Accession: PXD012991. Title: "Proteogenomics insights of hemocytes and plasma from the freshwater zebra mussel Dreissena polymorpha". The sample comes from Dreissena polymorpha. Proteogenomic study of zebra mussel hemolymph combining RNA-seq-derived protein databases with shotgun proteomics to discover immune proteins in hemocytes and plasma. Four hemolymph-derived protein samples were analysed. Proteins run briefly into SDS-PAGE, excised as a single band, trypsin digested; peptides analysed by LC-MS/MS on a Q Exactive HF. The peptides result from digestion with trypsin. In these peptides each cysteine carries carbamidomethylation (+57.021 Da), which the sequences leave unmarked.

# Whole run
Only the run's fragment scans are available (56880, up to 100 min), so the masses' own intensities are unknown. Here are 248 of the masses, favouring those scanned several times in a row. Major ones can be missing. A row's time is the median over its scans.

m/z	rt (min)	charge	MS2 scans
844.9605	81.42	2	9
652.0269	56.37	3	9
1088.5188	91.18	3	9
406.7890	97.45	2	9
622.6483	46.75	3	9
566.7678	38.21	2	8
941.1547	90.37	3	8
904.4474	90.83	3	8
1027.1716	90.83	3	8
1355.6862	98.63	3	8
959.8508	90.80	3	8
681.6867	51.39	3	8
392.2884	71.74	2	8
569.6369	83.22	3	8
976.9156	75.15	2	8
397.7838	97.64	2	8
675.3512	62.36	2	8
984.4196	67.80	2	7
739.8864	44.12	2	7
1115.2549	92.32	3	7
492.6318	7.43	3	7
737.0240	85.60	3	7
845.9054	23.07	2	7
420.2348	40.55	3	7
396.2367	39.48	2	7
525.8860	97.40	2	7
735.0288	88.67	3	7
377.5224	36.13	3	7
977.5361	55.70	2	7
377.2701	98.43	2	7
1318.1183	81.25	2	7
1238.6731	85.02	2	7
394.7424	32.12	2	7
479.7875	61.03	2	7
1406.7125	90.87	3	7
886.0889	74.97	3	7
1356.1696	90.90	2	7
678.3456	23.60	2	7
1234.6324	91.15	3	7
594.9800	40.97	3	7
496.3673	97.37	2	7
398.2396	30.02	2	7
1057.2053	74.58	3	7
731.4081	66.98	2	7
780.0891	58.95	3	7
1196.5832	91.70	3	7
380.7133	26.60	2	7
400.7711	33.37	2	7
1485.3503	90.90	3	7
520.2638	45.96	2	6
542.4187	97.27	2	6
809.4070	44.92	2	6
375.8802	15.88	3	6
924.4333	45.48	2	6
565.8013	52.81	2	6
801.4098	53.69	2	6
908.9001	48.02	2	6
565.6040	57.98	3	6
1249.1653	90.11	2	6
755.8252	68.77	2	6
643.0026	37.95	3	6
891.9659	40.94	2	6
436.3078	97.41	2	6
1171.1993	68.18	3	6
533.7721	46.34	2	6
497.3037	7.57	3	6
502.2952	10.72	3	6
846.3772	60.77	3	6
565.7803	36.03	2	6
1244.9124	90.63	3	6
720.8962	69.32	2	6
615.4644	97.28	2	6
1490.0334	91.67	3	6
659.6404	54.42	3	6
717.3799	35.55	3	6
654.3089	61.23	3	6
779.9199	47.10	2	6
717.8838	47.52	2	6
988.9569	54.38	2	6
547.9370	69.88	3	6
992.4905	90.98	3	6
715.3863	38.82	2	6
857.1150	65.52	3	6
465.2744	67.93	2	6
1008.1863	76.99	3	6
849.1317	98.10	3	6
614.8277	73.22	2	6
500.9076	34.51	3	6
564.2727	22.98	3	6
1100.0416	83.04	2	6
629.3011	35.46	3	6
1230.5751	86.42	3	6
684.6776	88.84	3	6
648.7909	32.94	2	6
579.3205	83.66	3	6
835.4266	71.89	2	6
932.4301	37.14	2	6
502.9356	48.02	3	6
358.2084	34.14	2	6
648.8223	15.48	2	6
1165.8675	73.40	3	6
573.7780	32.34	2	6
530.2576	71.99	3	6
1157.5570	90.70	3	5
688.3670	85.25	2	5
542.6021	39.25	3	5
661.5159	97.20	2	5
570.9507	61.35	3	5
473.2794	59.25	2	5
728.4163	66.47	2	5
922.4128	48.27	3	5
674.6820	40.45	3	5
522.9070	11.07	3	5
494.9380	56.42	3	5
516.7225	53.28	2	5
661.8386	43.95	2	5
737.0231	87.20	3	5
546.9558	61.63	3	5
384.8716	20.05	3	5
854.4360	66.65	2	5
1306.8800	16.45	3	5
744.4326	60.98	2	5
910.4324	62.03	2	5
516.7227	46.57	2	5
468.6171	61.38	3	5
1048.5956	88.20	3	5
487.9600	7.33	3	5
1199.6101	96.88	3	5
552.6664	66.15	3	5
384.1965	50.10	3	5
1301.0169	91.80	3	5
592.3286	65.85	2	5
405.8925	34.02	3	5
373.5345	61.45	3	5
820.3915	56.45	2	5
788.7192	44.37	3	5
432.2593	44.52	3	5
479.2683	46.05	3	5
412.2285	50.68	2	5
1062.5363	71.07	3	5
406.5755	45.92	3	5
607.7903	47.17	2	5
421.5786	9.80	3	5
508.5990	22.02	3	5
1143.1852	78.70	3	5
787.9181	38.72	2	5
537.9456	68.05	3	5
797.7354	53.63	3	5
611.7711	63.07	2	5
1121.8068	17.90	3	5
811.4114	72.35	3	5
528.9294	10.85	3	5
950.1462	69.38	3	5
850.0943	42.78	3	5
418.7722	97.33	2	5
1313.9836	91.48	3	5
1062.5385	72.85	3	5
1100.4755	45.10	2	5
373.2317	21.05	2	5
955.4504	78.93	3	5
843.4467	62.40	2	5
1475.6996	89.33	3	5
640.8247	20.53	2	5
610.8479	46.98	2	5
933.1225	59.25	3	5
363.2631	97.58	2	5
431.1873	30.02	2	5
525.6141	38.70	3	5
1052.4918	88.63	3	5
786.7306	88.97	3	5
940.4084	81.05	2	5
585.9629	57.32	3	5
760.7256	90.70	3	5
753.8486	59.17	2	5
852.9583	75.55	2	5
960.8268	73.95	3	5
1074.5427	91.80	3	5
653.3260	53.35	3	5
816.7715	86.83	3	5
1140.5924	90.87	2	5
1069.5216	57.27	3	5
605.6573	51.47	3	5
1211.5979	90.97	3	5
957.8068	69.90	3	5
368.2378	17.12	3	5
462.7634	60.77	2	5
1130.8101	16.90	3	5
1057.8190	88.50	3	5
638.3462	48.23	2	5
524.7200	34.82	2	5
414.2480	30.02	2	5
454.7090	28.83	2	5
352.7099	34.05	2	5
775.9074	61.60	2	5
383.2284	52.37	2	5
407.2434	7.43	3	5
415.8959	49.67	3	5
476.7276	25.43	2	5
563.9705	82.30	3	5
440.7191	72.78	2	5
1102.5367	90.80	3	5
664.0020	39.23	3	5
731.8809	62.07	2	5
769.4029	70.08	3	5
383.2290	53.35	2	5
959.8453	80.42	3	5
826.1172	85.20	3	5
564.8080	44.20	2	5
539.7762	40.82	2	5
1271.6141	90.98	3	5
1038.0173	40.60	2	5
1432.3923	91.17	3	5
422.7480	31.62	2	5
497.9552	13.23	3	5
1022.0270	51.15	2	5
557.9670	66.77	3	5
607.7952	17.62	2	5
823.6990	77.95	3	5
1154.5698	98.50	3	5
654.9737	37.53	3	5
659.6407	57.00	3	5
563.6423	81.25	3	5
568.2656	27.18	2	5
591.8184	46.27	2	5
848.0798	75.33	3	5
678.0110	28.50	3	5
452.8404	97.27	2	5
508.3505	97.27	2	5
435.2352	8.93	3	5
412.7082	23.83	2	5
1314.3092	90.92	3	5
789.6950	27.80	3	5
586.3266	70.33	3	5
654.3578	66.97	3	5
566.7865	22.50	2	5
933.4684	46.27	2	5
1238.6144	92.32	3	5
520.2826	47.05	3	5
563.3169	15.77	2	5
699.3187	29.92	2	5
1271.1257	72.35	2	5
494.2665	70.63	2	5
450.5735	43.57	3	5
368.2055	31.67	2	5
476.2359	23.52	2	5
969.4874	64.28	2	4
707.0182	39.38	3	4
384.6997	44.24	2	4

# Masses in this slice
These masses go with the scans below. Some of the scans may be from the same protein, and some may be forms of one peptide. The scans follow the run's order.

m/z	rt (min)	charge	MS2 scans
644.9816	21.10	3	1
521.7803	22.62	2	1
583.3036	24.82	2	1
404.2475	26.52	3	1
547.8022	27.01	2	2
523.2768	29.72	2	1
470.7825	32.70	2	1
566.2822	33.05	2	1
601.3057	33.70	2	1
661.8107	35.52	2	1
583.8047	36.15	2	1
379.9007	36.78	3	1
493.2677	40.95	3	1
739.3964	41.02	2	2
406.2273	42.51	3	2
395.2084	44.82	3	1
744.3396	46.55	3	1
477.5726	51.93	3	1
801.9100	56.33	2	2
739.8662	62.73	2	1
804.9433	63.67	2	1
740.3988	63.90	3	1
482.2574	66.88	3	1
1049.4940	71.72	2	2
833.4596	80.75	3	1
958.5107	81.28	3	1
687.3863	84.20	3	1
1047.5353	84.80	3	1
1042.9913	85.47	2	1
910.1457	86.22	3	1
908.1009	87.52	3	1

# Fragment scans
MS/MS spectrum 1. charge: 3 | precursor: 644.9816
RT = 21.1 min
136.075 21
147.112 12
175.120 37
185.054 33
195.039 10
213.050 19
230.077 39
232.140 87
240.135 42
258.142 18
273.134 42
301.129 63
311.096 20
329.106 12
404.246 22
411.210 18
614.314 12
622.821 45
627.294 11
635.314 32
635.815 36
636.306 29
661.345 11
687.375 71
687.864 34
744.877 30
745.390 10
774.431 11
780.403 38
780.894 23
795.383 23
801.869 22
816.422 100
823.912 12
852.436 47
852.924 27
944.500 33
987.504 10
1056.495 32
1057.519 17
What each peak is: -
Suggested sequence: unknown

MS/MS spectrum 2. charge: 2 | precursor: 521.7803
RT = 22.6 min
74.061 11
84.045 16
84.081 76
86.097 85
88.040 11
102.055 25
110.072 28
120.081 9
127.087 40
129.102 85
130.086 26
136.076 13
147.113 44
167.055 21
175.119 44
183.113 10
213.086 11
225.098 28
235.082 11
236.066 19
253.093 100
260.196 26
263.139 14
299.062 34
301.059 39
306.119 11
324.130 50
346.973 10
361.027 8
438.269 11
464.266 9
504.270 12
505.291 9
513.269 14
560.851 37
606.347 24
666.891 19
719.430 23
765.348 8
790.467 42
What each peak is:
m/z 74.061: immonium T
m/z 84.081: immonium K-NH3
m/z 86.097: immonium L/I
m/z 88.040: a1
m/z 110.072: immonium H
m/z 129.102: y1-H2O
m/z 130.086: y1-NH3
m/z 147.113: y1
m/z 225.098: a2
m/z 235.082: b2-H2O
m/z 253.093: b2
m/z 260.196: y2
m/z 306.119: b3-H2O
m/z 324.130: b3
m/z 464.266: y9++
m/z 513.269: precursor-NH3++
m/z 606.347: y6
m/z 719.430: y7
m/z 765.348: b8-H2O
m/z 790.467: y8
Suggested sequence: DHALTSGTIK (very high, 99%)

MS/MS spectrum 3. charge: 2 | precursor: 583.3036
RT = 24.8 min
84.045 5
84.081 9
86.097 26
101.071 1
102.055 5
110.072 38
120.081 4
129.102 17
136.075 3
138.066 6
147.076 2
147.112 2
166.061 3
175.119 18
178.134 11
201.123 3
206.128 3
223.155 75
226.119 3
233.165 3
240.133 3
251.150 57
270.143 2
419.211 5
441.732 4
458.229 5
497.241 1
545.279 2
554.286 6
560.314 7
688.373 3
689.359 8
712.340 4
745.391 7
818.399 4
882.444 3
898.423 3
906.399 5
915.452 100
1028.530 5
What each peak is:
m/z 84.045: immonium E-H2O
m/z 86.097: immonium L/I
m/z 102.055: immonium E
m/z 110.072: immonium H
m/z 175.119: y1
m/z 223.155: a2
m/z 251.150: b2
m/z 458.229: y8++
m/z 560.314: y5
m/z 689.359: y6
m/z 818.399: y7
m/z 898.423: y8-NH3
m/z 915.452: y8
m/z 1028.530: y9
Suggested sequence: HLPEEGNTLR (very high, 99%)

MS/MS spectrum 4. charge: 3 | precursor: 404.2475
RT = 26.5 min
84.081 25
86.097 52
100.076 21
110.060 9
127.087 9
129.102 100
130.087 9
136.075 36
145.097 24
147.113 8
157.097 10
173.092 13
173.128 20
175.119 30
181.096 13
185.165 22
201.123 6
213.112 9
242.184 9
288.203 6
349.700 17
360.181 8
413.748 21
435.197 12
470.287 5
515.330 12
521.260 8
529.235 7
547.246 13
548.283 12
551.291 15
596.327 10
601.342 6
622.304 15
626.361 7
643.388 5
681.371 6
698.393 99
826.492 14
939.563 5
What each peak is:
m/z 84.081: immonium K-NH3
m/z 86.097: immonium L/I
m/z 145.097: a2
m/z 173.092: b2
m/z 173.128: int. TV-CO
m/z 175.119: y1
m/z 201.123: int. TV
m/z 242.184: int. IK
m/z 288.203: y2
m/z 349.700: y6++
m/z 413.748: y7++
m/z 470.287: y8++
m/z 601.342: y5
m/z 681.371: y6-NH3
m/z 698.393: y6
m/z 826.492: y7
m/z 939.563: y8
Suggested sequence: ATVIKPNQAIR (very high, 99%)

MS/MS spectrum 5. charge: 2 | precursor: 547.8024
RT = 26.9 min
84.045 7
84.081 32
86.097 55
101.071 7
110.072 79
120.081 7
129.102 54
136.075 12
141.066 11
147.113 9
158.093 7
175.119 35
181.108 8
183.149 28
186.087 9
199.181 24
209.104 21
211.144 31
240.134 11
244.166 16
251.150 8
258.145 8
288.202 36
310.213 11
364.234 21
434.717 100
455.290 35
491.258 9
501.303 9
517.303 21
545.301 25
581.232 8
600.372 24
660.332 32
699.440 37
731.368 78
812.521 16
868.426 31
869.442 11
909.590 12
What each peak is:
m/z 84.045: immonium E-H2O
m/z 86.097: immonium L/I
m/z 101.071: immonium Q
m/z 110.072: immonium H
m/z 158.093: y1-NH3
m/z 175.119: y1
m/z 181.108: int. HA-CO
m/z 199.181: a2
m/z 209.104: int. HA
m/z 251.150: int. LH
m/z 288.202: y2
m/z 364.234: b3
m/z 434.717: y7++
m/z 491.258: y8++
m/z 545.301: y4
m/z 660.332: y5
m/z 731.368: y6
m/z 868.426: y7
Suggested sequence: LLHADQEIR (very high, 99%)

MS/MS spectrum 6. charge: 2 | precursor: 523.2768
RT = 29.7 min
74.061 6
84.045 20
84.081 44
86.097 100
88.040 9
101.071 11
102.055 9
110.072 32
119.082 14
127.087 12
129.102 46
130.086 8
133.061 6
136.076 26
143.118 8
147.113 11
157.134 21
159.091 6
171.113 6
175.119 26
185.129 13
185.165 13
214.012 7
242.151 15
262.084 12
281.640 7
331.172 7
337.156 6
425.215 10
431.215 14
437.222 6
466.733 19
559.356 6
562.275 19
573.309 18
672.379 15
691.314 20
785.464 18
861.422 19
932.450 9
What each peak is:
m/z 84.045: immonium E-H2O
m/z 86.097: immonium L/I
m/z 102.055: immonium E
m/z 110.072: immonium H
m/z 136.076: immonium Y
m/z 143.118: int. GL-CO
m/z 157.134: a2
m/z 171.113: int. GL
m/z 175.119: y1
m/z 185.129: b2
m/z 242.151: b3
m/z 281.640: y4++
m/z 337.156: y5-H2O++
m/z 425.215: y3
m/z 431.215: y7++
m/z 466.733: y8++
m/z 562.275: y4
m/z 691.314: y5
m/z 861.422: y7
Suggested sequence: LAGLEHYSR (very high, 99%)

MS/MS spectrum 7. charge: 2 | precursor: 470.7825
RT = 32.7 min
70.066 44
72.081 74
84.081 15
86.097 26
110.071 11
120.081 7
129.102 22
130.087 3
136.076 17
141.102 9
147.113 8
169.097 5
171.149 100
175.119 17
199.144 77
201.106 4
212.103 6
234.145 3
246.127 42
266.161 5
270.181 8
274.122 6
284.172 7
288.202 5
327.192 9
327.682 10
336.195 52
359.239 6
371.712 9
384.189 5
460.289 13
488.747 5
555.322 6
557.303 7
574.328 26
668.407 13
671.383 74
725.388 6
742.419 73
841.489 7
What each peak is:
m/z 70.066: immonium P
m/z 72.081: immonium V
m/z 86.097: immonium L/I
m/z 141.102: int. AP-CO
m/z 169.097: int. AP
m/z 171.149: a2
m/z 175.119: y1
m/z 199.144: b2
m/z 212.103: int. PN
m/z 270.181: b3
m/z 288.202: y2
m/z 327.192: y6-H2O++
m/z 327.682: y6-NH3++
m/z 336.195: y6++
m/z 359.239: y3
m/z 371.712: y7++
m/z 384.189: int. APNT
m/z 460.289: y4
m/z 557.303: y5-NH3
m/z 574.328: y5
m/z 671.383: y6
m/z 725.388: y7-NH3
m/z 742.419: y7
m/z 841.489: y8
Suggested sequence: VVAPNTALR (very high, 99%)

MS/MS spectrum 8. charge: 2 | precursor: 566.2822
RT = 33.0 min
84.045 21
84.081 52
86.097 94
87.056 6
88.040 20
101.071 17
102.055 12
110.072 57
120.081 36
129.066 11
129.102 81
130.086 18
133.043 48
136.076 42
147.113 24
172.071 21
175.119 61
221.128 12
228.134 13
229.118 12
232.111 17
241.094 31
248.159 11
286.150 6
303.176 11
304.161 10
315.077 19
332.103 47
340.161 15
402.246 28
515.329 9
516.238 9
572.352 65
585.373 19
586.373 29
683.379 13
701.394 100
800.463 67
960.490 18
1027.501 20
What each peak is:
m/z 84.045: immonium E-H2O
m/z 86.097: immonium L/I
m/z 87.056: a1
m/z 101.071: immonium Q
m/z 102.055: immonium E
m/z 133.043: immonium C(cam)
m/z 172.071: b2
m/z 175.119: y1
m/z 228.134: int. VQ
m/z 229.118: int. VE
m/z 286.150: y2-NH3
m/z 303.176: y2
m/z 315.077: b3-NH3
m/z 332.103: b3
m/z 402.246: y3
m/z 515.329: y4
m/z 572.352: y5
m/z 683.379: y6-H2O
m/z 701.394: y6
m/z 800.463: y7
m/z 960.490: y8
Suggested sequence: NGCVEGIVQR (very high, 99%)

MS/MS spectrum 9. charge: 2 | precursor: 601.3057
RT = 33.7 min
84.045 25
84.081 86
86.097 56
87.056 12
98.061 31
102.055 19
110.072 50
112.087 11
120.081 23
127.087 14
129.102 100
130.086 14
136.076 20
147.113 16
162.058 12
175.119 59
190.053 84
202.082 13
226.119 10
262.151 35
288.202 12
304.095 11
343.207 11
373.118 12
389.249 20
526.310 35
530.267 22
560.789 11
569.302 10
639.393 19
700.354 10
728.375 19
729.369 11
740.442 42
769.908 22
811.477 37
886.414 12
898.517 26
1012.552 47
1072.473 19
What each peak is:
m/z 86.097: immonium L/I
m/z 87.056: immonium N
m/z 110.072: immonium H
m/z 112.087: immonium R-NH3
m/z 162.058: a1
m/z 175.119: y1
m/z 190.053: b1
m/z 202.082: int. NS
m/z 288.202: y2
m/z 304.095: b2
m/z 373.118: b3-H2O
m/z 389.249: y3
m/z 526.310: y4
m/z 569.302: precursor-CH4SO++
m/z 639.393: y5
m/z 740.442: y6
m/z 811.477: y7
m/z 898.517: y8
m/z 1012.552: y9
Suggested sequence: (ac)-M(ox)NSATIHTLR (very high, 99%)

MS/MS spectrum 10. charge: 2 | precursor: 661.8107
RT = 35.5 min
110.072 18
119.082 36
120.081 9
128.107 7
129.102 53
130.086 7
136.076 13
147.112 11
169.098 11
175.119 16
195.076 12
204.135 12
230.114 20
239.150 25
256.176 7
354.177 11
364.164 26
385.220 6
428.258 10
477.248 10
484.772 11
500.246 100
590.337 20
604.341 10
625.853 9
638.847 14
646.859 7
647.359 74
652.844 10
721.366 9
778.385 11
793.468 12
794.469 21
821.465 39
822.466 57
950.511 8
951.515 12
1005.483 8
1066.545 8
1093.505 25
What each peak is:
m/z 120.081: immonium F
m/z 129.102: y1-H2O
m/z 130.086: y1-NH3
m/z 147.112: y1
m/z 204.135: y2
m/z 230.114: b2
m/z 364.164: y3
m/z 477.248: y4
m/z 721.366: y6
m/z 778.385: y7
m/z 1093.505: y11
Suggested sequence: TQGGSNGPFLCGK (very high, 99%)

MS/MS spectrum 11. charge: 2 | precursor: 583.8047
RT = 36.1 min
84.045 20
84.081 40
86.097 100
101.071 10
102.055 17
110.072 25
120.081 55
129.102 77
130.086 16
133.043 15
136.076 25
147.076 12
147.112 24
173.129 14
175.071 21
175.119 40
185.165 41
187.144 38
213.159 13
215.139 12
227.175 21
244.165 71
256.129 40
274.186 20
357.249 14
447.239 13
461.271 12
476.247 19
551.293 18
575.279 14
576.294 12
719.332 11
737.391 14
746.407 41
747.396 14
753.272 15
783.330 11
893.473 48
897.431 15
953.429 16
What each peak is:
m/z 84.045: immonium E-H2O
m/z 84.081: immonium K-NH3
m/z 86.097: immonium L/I
m/z 102.055: immonium E
m/z 120.081: immonium F
m/z 129.102: y1-H2O
m/z 130.086: y1-NH3
m/z 147.076: a2
m/z 147.112: y1
m/z 175.071: b2
m/z 256.129: b3-H2O
m/z 447.239: y8++
m/z 461.271: y4
m/z 576.294: y5
m/z 746.407: y7
m/z 893.473: y8
Suggested sequence: SSVFGLDEKGK (very high, 99%)

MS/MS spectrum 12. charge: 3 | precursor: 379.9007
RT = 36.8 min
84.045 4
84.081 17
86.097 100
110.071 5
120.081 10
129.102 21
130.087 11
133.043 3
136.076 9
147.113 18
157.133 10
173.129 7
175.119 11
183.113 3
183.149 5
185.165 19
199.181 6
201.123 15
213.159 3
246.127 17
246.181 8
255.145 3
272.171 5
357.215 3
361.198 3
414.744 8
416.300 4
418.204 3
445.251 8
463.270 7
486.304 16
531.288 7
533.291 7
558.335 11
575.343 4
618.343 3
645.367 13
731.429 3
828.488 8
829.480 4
What each peak is:
m/z 84.045: immonium E-H2O
m/z 84.081: immonium K-NH3
m/z 86.097: immonium L/I
m/z 129.102: y1-H2O
m/z 130.087: y1-NH3
m/z 147.113: y1
m/z 185.165: a2
m/z 213.159: b2
m/z 246.181: y2
m/z 357.215: y3-H2O
m/z 414.744: y7++
m/z 463.270: y8++
m/z 618.343: y5
m/z 731.429: y6
m/z 828.488: y7
Suggested sequence: VLPPLKDEVK (very high, 99%)

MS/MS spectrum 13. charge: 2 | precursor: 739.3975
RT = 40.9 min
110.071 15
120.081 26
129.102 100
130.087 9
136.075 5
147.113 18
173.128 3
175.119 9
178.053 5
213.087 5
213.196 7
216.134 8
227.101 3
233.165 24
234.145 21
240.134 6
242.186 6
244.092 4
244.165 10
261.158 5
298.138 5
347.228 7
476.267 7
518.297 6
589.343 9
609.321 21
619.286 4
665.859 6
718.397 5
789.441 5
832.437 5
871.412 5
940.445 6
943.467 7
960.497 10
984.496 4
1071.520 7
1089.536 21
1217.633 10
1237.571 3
What each peak is:
m/z 120.081: immonium F
m/z 129.102: y1-H2O
m/z 130.087: y1-NH3
m/z 147.113: y1
m/z 216.134: y2-H2O
m/z 233.165: a2
m/z 234.145: y2
m/z 242.186: int. LK
m/z 244.092: int. NE
m/z 261.158: b2
m/z 347.228: y3
m/z 476.267: y4
m/z 518.297: b4
m/z 609.321: y10++
m/z 665.859: y11++
m/z 718.397: y6
m/z 832.437: y7
m/z 943.467: y8-NH3
m/z 960.497: y8
m/z 1071.520: y9-H2O
m/z 1089.536: y9
m/z 1217.633: y10
Suggested sequence: FLKEQNELELSK (very high, 99%)

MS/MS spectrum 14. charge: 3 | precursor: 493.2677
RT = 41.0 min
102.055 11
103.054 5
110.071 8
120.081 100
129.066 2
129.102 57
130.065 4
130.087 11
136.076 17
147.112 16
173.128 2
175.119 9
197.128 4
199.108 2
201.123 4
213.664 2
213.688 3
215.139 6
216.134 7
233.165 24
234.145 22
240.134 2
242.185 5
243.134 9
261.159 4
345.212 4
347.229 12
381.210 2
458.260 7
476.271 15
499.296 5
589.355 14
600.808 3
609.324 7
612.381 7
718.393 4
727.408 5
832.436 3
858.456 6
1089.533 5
The same neutral mass as scan 13, at another charge and at about the same time. Recurring here: scan 13's y1, y2, y3, y4, y6, y7, y9 and y10++.
What each peak is:
m/z 102.055: immonium E
m/z 120.081: immonium F
m/z 129.102: y1-H2O
m/z 130.087: y1-NH3
m/z 147.112: y1
m/z 173.128: int. LS-CO
m/z 201.123: int. LS
m/z 215.139: int. EL-CO
m/z 216.134: y2-H2O
m/z 233.165: a2
m/z 234.145: y2
m/z 242.185: int. LK
m/z 243.134: int. EL
m/z 261.159: b2
m/z 347.229: y3
m/z 458.260: y4-H2O
m/z 476.271: y4
m/z 589.355: y5
m/z 600.808: y10-NH3++
m/z 609.324: y10++
m/z 718.393: y6
m/z 832.436: y7
m/z 1089.533: y9
Suggested sequence: FLKEQNELELSK (very high, 99%)

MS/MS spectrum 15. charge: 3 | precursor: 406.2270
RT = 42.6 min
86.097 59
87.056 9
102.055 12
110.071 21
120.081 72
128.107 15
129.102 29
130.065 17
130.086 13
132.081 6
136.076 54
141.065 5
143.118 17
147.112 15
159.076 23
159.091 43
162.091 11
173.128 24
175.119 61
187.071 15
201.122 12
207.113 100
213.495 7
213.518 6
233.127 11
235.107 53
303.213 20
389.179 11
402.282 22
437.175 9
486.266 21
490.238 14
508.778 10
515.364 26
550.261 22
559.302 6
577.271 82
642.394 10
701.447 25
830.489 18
What each peak is:
m/z 86.097: immonium L/I
m/z 102.055: immonium E
m/z 159.091: immonium W
m/z 173.128: a2
m/z 175.119: y1
m/z 201.122: b2
m/z 303.213: y2
m/z 402.282: y3
m/z 508.778: y8++
m/z 515.364: y4
m/z 559.302: y9++
m/z 701.447: y5
m/z 830.489: y6
Suggested sequence: VTGEEWLVKR (very high, 99%)

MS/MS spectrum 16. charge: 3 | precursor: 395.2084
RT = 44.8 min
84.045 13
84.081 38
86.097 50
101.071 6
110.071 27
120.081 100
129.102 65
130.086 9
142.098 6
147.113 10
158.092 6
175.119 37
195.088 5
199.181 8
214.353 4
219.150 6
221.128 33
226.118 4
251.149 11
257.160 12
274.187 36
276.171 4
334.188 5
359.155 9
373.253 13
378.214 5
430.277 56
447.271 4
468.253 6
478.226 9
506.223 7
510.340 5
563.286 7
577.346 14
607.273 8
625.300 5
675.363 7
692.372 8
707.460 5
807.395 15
What each peak is:
m/z 84.081: immonium K-NH3
m/z 120.081: immonium F
m/z 158.092: y1-NH3
m/z 175.119: y1
m/z 221.128: a2
m/z 257.160: y2-NH3
m/z 274.187: y2
m/z 276.171: int. FK
m/z 359.155: int. KDD
m/z 373.253: y3
m/z 430.277: y4
m/z 468.253: y8++
m/z 506.223: int. FKDD
m/z 577.346: y5
m/z 607.273: b5
m/z 692.372: y6
m/z 807.395: y7
Suggested sequence: TFKDDFGVVR (very high, 99%)

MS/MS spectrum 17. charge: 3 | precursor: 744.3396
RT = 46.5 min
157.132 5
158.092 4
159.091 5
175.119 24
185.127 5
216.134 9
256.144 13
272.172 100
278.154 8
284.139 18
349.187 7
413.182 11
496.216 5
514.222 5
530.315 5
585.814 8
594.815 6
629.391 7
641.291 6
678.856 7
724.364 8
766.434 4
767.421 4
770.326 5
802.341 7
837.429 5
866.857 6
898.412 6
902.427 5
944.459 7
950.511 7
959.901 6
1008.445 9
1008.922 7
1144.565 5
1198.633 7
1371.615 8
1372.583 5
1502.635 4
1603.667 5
What each peak is:
m/z 159.091: immonium W
m/z 216.134: b2
m/z 278.154: y2
m/z 349.187: y3
m/z 514.222: int. PWET
m/z 641.291: y5
m/z 770.326: y6
m/z 802.341: y13++
m/z 866.857: y14++
m/z 898.412: y7
m/z 959.901: y15++
m/z 1008.445: y16++
m/z 1371.615: y11
m/z 1502.635: y12
m/z 1603.667: y13
Suggested sequence: SKPWETMSEEQKEYEAMK (very high, 99%)

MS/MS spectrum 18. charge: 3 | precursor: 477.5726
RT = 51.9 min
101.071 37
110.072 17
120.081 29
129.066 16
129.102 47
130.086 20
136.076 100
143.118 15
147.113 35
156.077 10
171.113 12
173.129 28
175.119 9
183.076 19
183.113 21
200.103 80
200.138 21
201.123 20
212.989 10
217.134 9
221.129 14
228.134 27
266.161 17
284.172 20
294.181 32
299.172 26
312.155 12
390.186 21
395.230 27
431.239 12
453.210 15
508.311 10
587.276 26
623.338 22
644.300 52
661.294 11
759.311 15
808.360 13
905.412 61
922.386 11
What each peak is:
m/z 101.071: a2
m/z 110.072: immonium H
m/z 120.081: immonium F
m/z 129.066: b2
m/z 129.102: y1-H2O
m/z 130.086: y1-NH3
m/z 147.113: y1
m/z 200.138: a3
m/z 228.134: b3
m/z 266.161: y2-H2O
m/z 284.172: y2
m/z 299.172: b4
m/z 431.239: y3
m/z 453.210: y7++
m/z 661.294: y5
m/z 759.311: int. PFDDFH
m/z 808.360: y6
m/z 905.412: y7
Suggested sequence: GAVAQVPFDDFHK (very high, 99%)
Probable second peptide in the scan: SLRDDGYDLTFK, charge 3, m/z 477.24; its peaks: b2 201.123, y2 294.181, y3 395.230, y4 508.311, b5 587.276, y5 623.338, b6 644.300, b8 922.386

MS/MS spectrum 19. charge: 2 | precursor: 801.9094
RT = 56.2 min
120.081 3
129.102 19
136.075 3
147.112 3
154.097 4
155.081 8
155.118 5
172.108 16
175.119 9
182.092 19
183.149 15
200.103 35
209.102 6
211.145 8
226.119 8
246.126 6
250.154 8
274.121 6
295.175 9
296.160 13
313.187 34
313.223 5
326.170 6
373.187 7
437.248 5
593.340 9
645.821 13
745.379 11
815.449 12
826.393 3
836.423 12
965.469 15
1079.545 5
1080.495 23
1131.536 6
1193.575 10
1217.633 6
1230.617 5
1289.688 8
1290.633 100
What each peak is:
m/z 136.075: immonium Y
m/z 172.108: a2
m/z 175.119: y1
m/z 182.092: b2-H2O
m/z 183.149: int. IP-CO
m/z 200.103: b2
m/z 211.145: int. IP
m/z 295.175: b3-H2O
m/z 296.160: b3-NH3
m/z 313.187: b3
m/z 326.170: int. PLD
m/z 437.248: y3
m/z 593.340: y5
m/z 645.821: y11++
m/z 836.423: y7
m/z 965.469: y8
m/z 1080.495: y9
m/z 1193.575: y10
m/z 1290.633: y11
Suggested sequence: QAIPLDENEGVYVR (very high, 99%)

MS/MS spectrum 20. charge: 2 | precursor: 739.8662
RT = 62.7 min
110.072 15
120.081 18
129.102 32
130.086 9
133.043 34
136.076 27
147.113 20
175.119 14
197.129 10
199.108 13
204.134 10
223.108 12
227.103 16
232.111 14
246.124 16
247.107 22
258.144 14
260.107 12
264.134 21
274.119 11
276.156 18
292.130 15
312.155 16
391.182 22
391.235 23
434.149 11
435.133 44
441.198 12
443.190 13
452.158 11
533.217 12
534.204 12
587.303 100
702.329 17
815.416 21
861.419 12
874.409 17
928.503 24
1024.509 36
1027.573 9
What each peak is:
m/z 129.102: y1-H2O
m/z 130.086: y1-NH3
m/z 133.043: immonium C(cam)
m/z 136.076: immonium Y
m/z 147.113: y1
m/z 197.129: int. PV
m/z 232.111: int. CV-CO
m/z 258.144: y2-H2O
m/z 260.107: int. CV
m/z 264.134: a2
m/z 274.119: b2-H2O
m/z 276.156: y2
m/z 292.130: b2
m/z 312.155: int. DPV
m/z 391.182: y3
m/z 434.149: b3-H2O
m/z 435.133: b3-NH3
m/z 441.198: int. PVDE
m/z 452.158: b3
m/z 533.217: b4-H2O
m/z 534.204: b4-NH3
m/z 587.303: y5
m/z 702.329: y6
m/z 815.416: y7
m/z 874.409: b7-H2O
m/z 928.503: y8
m/z 1027.573: y9
Suggested sequence: QYCVILDPVDEK (very high, 99%)

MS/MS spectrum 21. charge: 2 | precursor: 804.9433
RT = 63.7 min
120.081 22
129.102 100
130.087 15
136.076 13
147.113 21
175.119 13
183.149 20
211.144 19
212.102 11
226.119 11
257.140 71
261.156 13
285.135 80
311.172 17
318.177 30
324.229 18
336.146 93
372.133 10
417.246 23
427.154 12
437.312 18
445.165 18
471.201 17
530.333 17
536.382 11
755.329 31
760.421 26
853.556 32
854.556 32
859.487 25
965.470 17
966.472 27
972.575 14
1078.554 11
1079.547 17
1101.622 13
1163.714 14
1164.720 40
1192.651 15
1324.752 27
What each peak is: -
Suggested sequence: unassigned

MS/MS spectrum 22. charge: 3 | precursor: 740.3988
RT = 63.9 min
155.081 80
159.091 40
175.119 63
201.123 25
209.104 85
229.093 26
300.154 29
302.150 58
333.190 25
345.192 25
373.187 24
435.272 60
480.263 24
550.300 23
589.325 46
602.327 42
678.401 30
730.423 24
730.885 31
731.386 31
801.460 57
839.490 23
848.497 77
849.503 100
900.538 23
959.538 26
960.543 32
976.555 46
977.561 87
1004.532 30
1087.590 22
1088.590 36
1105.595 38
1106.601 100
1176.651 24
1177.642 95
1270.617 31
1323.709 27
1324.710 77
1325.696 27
What each peak is:
m/z 175.119: y1
m/z 1087.590: y9
m/z 1088.590: y9 M+1
m/z 1323.709: y11
m/z 1324.710: y11 M+1
Suggested sequence: IPPYFYIHVLDQNKNVTR via the M+2 peak (low, 50%)

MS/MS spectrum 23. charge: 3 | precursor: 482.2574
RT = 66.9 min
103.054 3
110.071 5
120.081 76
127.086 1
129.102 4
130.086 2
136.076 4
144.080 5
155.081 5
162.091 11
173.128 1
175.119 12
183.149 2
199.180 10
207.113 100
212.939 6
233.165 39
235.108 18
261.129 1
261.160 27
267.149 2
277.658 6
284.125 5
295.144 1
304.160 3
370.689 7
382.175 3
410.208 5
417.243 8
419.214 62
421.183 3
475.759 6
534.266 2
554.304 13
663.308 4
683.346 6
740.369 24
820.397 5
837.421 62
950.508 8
What each peak is:
m/z 110.071: immonium H
m/z 120.081: immonium F
m/z 127.086: int. PG-CO
m/z 155.081: int. PG
m/z 175.119: y1
m/z 207.113: a2
m/z 233.165: int. FL-CO
m/z 235.108: b2
m/z 261.160: int. FL
m/z 267.149: int. FF-CO
m/z 277.658: y4++
m/z 284.125: int. PGE
m/z 295.144: int. FF
m/z 304.160: y2
m/z 370.689: y6++
m/z 382.175: b3
m/z 410.208: y7-H2O++
m/z 417.243: y3
m/z 419.214: y7++
m/z 421.183: int. PGEH
m/z 475.759: y8++
m/z 534.266: int. PGEHL
m/z 554.304: y4
m/z 663.308: int. PGEHLE
m/z 683.346: y5
m/z 740.369: y6
m/z 820.397: y7-NH3
m/z 837.421: y7
m/z 950.508: y8
Suggested sequence: SFFLLPGEHLER (very high, 99%)

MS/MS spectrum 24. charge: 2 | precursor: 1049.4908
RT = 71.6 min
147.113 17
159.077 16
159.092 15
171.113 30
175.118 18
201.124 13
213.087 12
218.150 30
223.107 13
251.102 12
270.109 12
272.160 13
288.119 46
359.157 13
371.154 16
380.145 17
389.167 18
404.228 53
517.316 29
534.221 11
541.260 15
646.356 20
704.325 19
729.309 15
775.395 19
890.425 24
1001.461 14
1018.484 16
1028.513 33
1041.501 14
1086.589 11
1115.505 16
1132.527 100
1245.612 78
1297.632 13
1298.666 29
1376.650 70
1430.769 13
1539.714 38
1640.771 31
What each peak is:
m/z 147.113: y1
m/z 159.077: int. TG
m/z 159.092: immonium W
m/z 171.113: b2
m/z 201.124: y2-NH3
m/z 218.150: y2
m/z 270.109: int. TGE-H2O
m/z 272.160: b3
m/z 288.119: int. TGE
m/z 389.167: int. TGET
m/z 404.228: y3
m/z 517.316: y4
m/z 541.260: b6-H2O
m/z 646.356: y5
m/z 704.325: b7-H2O
m/z 775.395: y6
m/z 890.425: y7
m/z 1001.461: y8-NH3
m/z 1018.484: y8
m/z 1115.505: y9-NH3
m/z 1132.527: y9
m/z 1245.612: y10
m/z 1376.650: y11
m/z 1539.714: y12
m/z 1640.771: y13
Suggested sequence: AVTGETYMINQDEELWAK (very high, 99%)

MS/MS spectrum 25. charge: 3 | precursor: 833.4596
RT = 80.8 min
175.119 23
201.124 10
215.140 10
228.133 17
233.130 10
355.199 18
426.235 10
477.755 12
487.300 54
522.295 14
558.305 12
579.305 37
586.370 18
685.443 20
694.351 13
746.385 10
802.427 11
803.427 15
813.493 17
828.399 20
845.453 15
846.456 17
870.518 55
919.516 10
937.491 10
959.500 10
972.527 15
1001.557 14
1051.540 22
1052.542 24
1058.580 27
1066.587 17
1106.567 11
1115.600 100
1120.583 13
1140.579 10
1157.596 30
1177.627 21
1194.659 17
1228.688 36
What each peak is:
m/z 175.119: y1
m/z 228.133: int. IN
m/z 426.235: b4
m/z 487.300: y4
m/z 522.295: b5-NH3
m/z 558.305: y12++
m/z 586.370: y5
m/z 685.443: y6
m/z 813.493: y8
m/z 870.518: y9
m/z 1001.557: y10
m/z 1058.580: y11
m/z 1115.600: y12
m/z 1140.579: b11-NH3
m/z 1157.596: b11
m/z 1228.688: y13
Suggested sequence: TPINLFNTAQGLIGGMGGAVVPSKR (very high, 98%)

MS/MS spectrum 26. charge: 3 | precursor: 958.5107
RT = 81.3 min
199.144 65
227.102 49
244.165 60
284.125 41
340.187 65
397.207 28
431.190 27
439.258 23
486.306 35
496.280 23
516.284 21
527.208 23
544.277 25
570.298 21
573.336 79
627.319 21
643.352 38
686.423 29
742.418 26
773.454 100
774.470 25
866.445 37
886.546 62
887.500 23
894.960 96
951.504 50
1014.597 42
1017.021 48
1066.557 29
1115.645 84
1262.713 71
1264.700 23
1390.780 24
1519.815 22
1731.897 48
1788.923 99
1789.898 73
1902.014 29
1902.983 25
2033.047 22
What each peak is:
m/z 199.144: b2
m/z 227.102: int. PE
m/z 244.165: y2
m/z 284.125: int. GPE
m/z 340.187: int. PEL
m/z 397.207: int. GPEL
m/z 439.258: int. PELV
m/z 486.306: y5
m/z 570.298: int. PELVM
m/z 573.336: y6
m/z 686.423: y7
m/z 742.418: b7
m/z 773.454: y8
m/z 866.445: y16++
m/z 886.546: y9
m/z 894.960: y17++
m/z 951.504: y18++
m/z 1014.597: y10
m/z 1017.021: y19++
m/z 1066.557: y20++
m/z 1115.645: y11
m/z 1262.713: y12
m/z 1390.780: y13
m/z 1519.815: y14
m/z 1731.897: y16
m/z 1788.923: y17
m/z 1902.014: y18
m/z 2033.047: y19
Suggested sequence: VVFGPELVMLGPDEQFTQLSISGGKPK (very high, 99%)

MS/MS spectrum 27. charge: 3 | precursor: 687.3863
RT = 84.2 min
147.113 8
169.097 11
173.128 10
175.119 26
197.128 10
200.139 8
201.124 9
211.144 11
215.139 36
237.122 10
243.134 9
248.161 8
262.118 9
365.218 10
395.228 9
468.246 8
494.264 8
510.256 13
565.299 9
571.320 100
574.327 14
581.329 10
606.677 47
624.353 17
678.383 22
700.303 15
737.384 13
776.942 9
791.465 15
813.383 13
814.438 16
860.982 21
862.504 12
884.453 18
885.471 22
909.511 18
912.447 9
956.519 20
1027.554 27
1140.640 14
What each peak is:
m/z 169.097: int. PA
m/z 175.119: y1
m/z 200.139: int. AK
m/z 211.144: int. LP
m/z 215.139: a2
m/z 243.134: b2
m/z 365.218: int. PPAV
m/z 468.246: int. PAVEA
m/z 494.264: int. PPAVE
m/z 565.299: int. PPAVEA
m/z 571.320: y5
m/z 574.327: y17+++
m/z 581.329: int. PAVEAL
m/z 606.677: y18+++
m/z 776.942: y15++
m/z 814.438: y7
m/z 860.982: y17++
m/z 885.471: y8
m/z 909.511: y18++
m/z 956.519: y9
m/z 1027.554: y10
m/z 1140.640: y11
Suggested sequence: ELPPAVEALLAAAKDPIADR (very high, 99%)

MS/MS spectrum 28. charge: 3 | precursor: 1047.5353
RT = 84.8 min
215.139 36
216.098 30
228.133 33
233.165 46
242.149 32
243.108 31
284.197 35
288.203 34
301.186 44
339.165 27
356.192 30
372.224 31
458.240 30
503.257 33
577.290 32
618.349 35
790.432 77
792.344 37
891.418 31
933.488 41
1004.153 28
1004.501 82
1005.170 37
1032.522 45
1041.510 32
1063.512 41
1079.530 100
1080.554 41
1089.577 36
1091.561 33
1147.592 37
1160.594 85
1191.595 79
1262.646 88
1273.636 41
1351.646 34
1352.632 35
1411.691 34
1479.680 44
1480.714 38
What each peak is:
m/z 288.203: y2
m/z 372.224: y3-NH3
m/z 790.432: b7
m/z 1191.595: y9
m/z 1479.680: y11
Suggested sequence: VIETLFSQLSQQVSVQCQCLCLQTLR via the M+2 peak (low, 60%)

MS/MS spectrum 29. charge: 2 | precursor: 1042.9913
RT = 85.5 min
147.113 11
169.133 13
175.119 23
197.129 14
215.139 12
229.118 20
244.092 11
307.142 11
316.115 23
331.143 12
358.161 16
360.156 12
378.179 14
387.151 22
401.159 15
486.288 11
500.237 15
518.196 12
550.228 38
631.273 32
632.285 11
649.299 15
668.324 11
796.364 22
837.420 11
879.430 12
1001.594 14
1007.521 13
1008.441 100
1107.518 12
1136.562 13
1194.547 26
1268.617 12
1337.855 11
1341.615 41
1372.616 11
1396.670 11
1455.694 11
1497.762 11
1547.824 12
What each peak is:
m/z 147.113: y1
m/z 169.133: int. VP-CO
m/z 197.129: int. VP
m/z 229.118: b2
m/z 244.092: int. GDA
m/z 307.142: y2
m/z 316.115: int. DEA
m/z 358.161: b3
m/z 360.156: int. PDF
m/z 378.179: y3
m/z 387.151: int. DEAA
m/z 500.237: b5
m/z 550.228: y5
m/z 631.273: b6
m/z 649.299: y6
m/z 796.364: y7
m/z 1008.441: y9
m/z 1107.518: y10
m/z 1194.547: y11
m/z 1341.615: y12
Suggested sequence: LDEAAMIFSVPDFVGDACK (low, 50%); alternatively IDEAAMIFSVPDFVGDACK (low, 50%)
I/L variants: identical fragment masses.

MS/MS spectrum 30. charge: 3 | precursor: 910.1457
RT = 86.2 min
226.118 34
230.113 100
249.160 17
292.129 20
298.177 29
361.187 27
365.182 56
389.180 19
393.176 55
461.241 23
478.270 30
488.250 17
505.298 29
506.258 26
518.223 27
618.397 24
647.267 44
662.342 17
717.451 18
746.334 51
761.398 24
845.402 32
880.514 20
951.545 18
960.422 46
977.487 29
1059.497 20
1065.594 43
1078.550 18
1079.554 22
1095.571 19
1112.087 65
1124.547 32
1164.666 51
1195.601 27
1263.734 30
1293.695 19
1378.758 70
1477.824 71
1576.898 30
What each peak is:
m/z 226.118: int. PGA
m/z 230.113: b3
m/z 292.129: int. GAY
m/z 365.182: a4
m/z 389.180: int. PGAY
m/z 393.176: b4
m/z 478.270: a5
m/z 488.250: b5-H2O
m/z 505.298: y4
m/z 506.258: b5
m/z 518.223: int. PGAYE
m/z 647.267: int. PGAYEE
m/z 717.451: y6
m/z 880.514: y7
m/z 951.545: y8
m/z 1065.594: y9
m/z 1112.087: y20++
m/z 1164.666: y10
m/z 1263.734: y11
m/z 1378.758: y12
m/z 1477.824: y13
m/z 1576.898: y14
Suggested sequence: TGAYLPGAYEEVVDVVNAYVLTEKK (very high, 99%)

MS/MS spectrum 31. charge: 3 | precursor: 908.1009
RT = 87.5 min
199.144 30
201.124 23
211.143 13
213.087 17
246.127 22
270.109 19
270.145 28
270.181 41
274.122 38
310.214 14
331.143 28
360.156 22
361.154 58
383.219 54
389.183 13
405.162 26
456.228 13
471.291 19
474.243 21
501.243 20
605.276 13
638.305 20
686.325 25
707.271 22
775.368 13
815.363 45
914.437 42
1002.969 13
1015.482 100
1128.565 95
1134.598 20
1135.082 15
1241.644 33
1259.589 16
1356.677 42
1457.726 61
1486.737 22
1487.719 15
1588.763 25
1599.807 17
What each peak is:
m/z 201.124: b2
m/z 213.087: int. PD
m/z 246.127: int. LC-CO
m/z 270.109: int. GPD
m/z 274.122: int. LC
m/z 360.156: int. PDF
m/z 361.154: b3
m/z 383.219: y3
m/z 405.162: int. CLM
m/z 456.228: b4-H2O
m/z 474.243: b4
m/z 605.276: b5
m/z 686.325: y6
m/z 707.271: int. PDFMTD
m/z 815.363: y7
m/z 914.437: y8
m/z 1002.969: y18++
m/z 1015.482: y9
m/z 1128.565: y10
m/z 1241.644: y11
m/z 1356.677: y12
m/z 1457.726: y13
m/z 1588.763: y14
Suggested sequence: SLCLMLGPDFMTDIITVETSDHAR (very high, 99%)
Probable second peptide in the scan: VVAIAPIVMDLLNLQENLHHYYR, charge 3, m/z 907.83; its peaks: b2 199.144, b3 270.181, y3 501.243, y4 638.305, y5 775.368, y9 1259.589, y12 1599.807

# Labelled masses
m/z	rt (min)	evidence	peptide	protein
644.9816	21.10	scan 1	unassigned	-
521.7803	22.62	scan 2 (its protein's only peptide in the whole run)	DHALTSGTIK	Elongin-C (A0A9D4BAK8) (rests on one peptide)
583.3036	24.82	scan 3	HLPEEGNTLR	Synembryn-A (A0A9D4MJH0)
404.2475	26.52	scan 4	ATVIKPNQAIR	Major vault protein (A0A9D4MVN2)
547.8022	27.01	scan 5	LLHADQEIR	Major vault protein (A0A9D4MVN2)
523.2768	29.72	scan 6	LAGLEHYSR	Synembryn-A (A0A9D4MJH0)
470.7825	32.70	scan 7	VVAPNTALR	Major vault protein (A0A9D4MVN2)
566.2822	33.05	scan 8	NGCVEGIVQR	Synembryn-A (A0A9D4MJH0)
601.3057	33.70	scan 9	(ac)-M(ox)NSATIHTLR	Synembryn-A (A0A9D4MJH0)
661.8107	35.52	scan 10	TQGGSNGPFLCGK	N-acetylgalactosamine-6-sulfatase (A0A9D4E895)
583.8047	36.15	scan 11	SSVFGLDEKGK	Major vault protein (A0A9D4MVN2)
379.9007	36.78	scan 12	VLPPLKDEVK	Synembryn-A (A0A9D4MJH0)
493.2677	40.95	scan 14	FLKEQNELELSK	Major vault protein (A0A9D4MVN2)
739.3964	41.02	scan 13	FLKEQNELELSK	Major vault protein (A0A9D4MVN2)
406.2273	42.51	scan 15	VTGEEWLVKR	Major vault protein (A0A9D4MVN2)
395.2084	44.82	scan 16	TFKDDFGVVR	Major vault protein (A0A9D4MVN2)
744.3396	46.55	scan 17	SKPWETMSEEQKEYEAMK	Synembryn-A (A0A9D4MJH0)
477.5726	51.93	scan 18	GAVAQVPFDDFHK	Major vault protein (A0A9D4MVN2)
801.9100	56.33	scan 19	QAIPLDENEGVYVR	Major vault protein (A0A9D4MVN2)
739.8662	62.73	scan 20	QYCVILDPVDEK	Major vault protein (A0A9D4MVN2)
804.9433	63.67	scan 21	unassigned	-
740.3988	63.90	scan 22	IPPYFYIHVLDQNKNVTR via the M+2 peak (uncertain)	a variant or close relative of Major vault protein (A0A9D4MVN2), if the peptide is right
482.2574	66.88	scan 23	SFFLLPGEHLER	a variant or close relative of Major vault protein (A0A9D4MVN2)
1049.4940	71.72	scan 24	AVTGETYMINQDEELWAK	Major vault protein (A0A9D4MVN2)
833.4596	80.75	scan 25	TPINLFNTAQGLIGGMGGAVVPSKR	Major vault protein (A0A9D4MVN2)
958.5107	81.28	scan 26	VVFGPELVMLGPDEQFTQLSISGGKPK	Major vault protein (A0A9D4MVN2)
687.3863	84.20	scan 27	ELPPAVEALLAAAKDPIADR	Major vault protein (A0A9D4MVN2)
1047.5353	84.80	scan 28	VIETLFSQLSQQVSVQCQCLCLQTLR via the M+2 peak (uncertain)	Synembryn-A (A0A9D4MJH0), if the peptide is right
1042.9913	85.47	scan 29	LDEAAMIFSVPDFVGDACK (I or L uncertain)	Major vault protein (A0A9D4MVN2)
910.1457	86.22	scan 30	TGAYLPGAYEEVVDVVNAYVLTEKK	Major vault protein (A0A9D4MVN2)
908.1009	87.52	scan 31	SLCLMLGPDFMTDIITVETSDHAR	Major vault protein (A0A9D4MVN2)

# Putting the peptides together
- Scans 3, 6, 8, 9, 12 and 17: 6 peptides of Synembryn-A (DPMN_000684, A0A9D4MJH0). These scans cover residues 1-10, 94-102, 144-153, 383-402 and 494-511 of its 561 residues. Scan 28 may belong here too.
- Scans 4, 5, 7, 11, 13, 14, 15, 16, 18, 19, 20, 23, 24, 25, 26, 27, 29, 30 and 31: 18 peptides of Major vault protein (DPMN_006608, A0A9D4MVN2) or of its close relatives. Scan 22 may belong here too.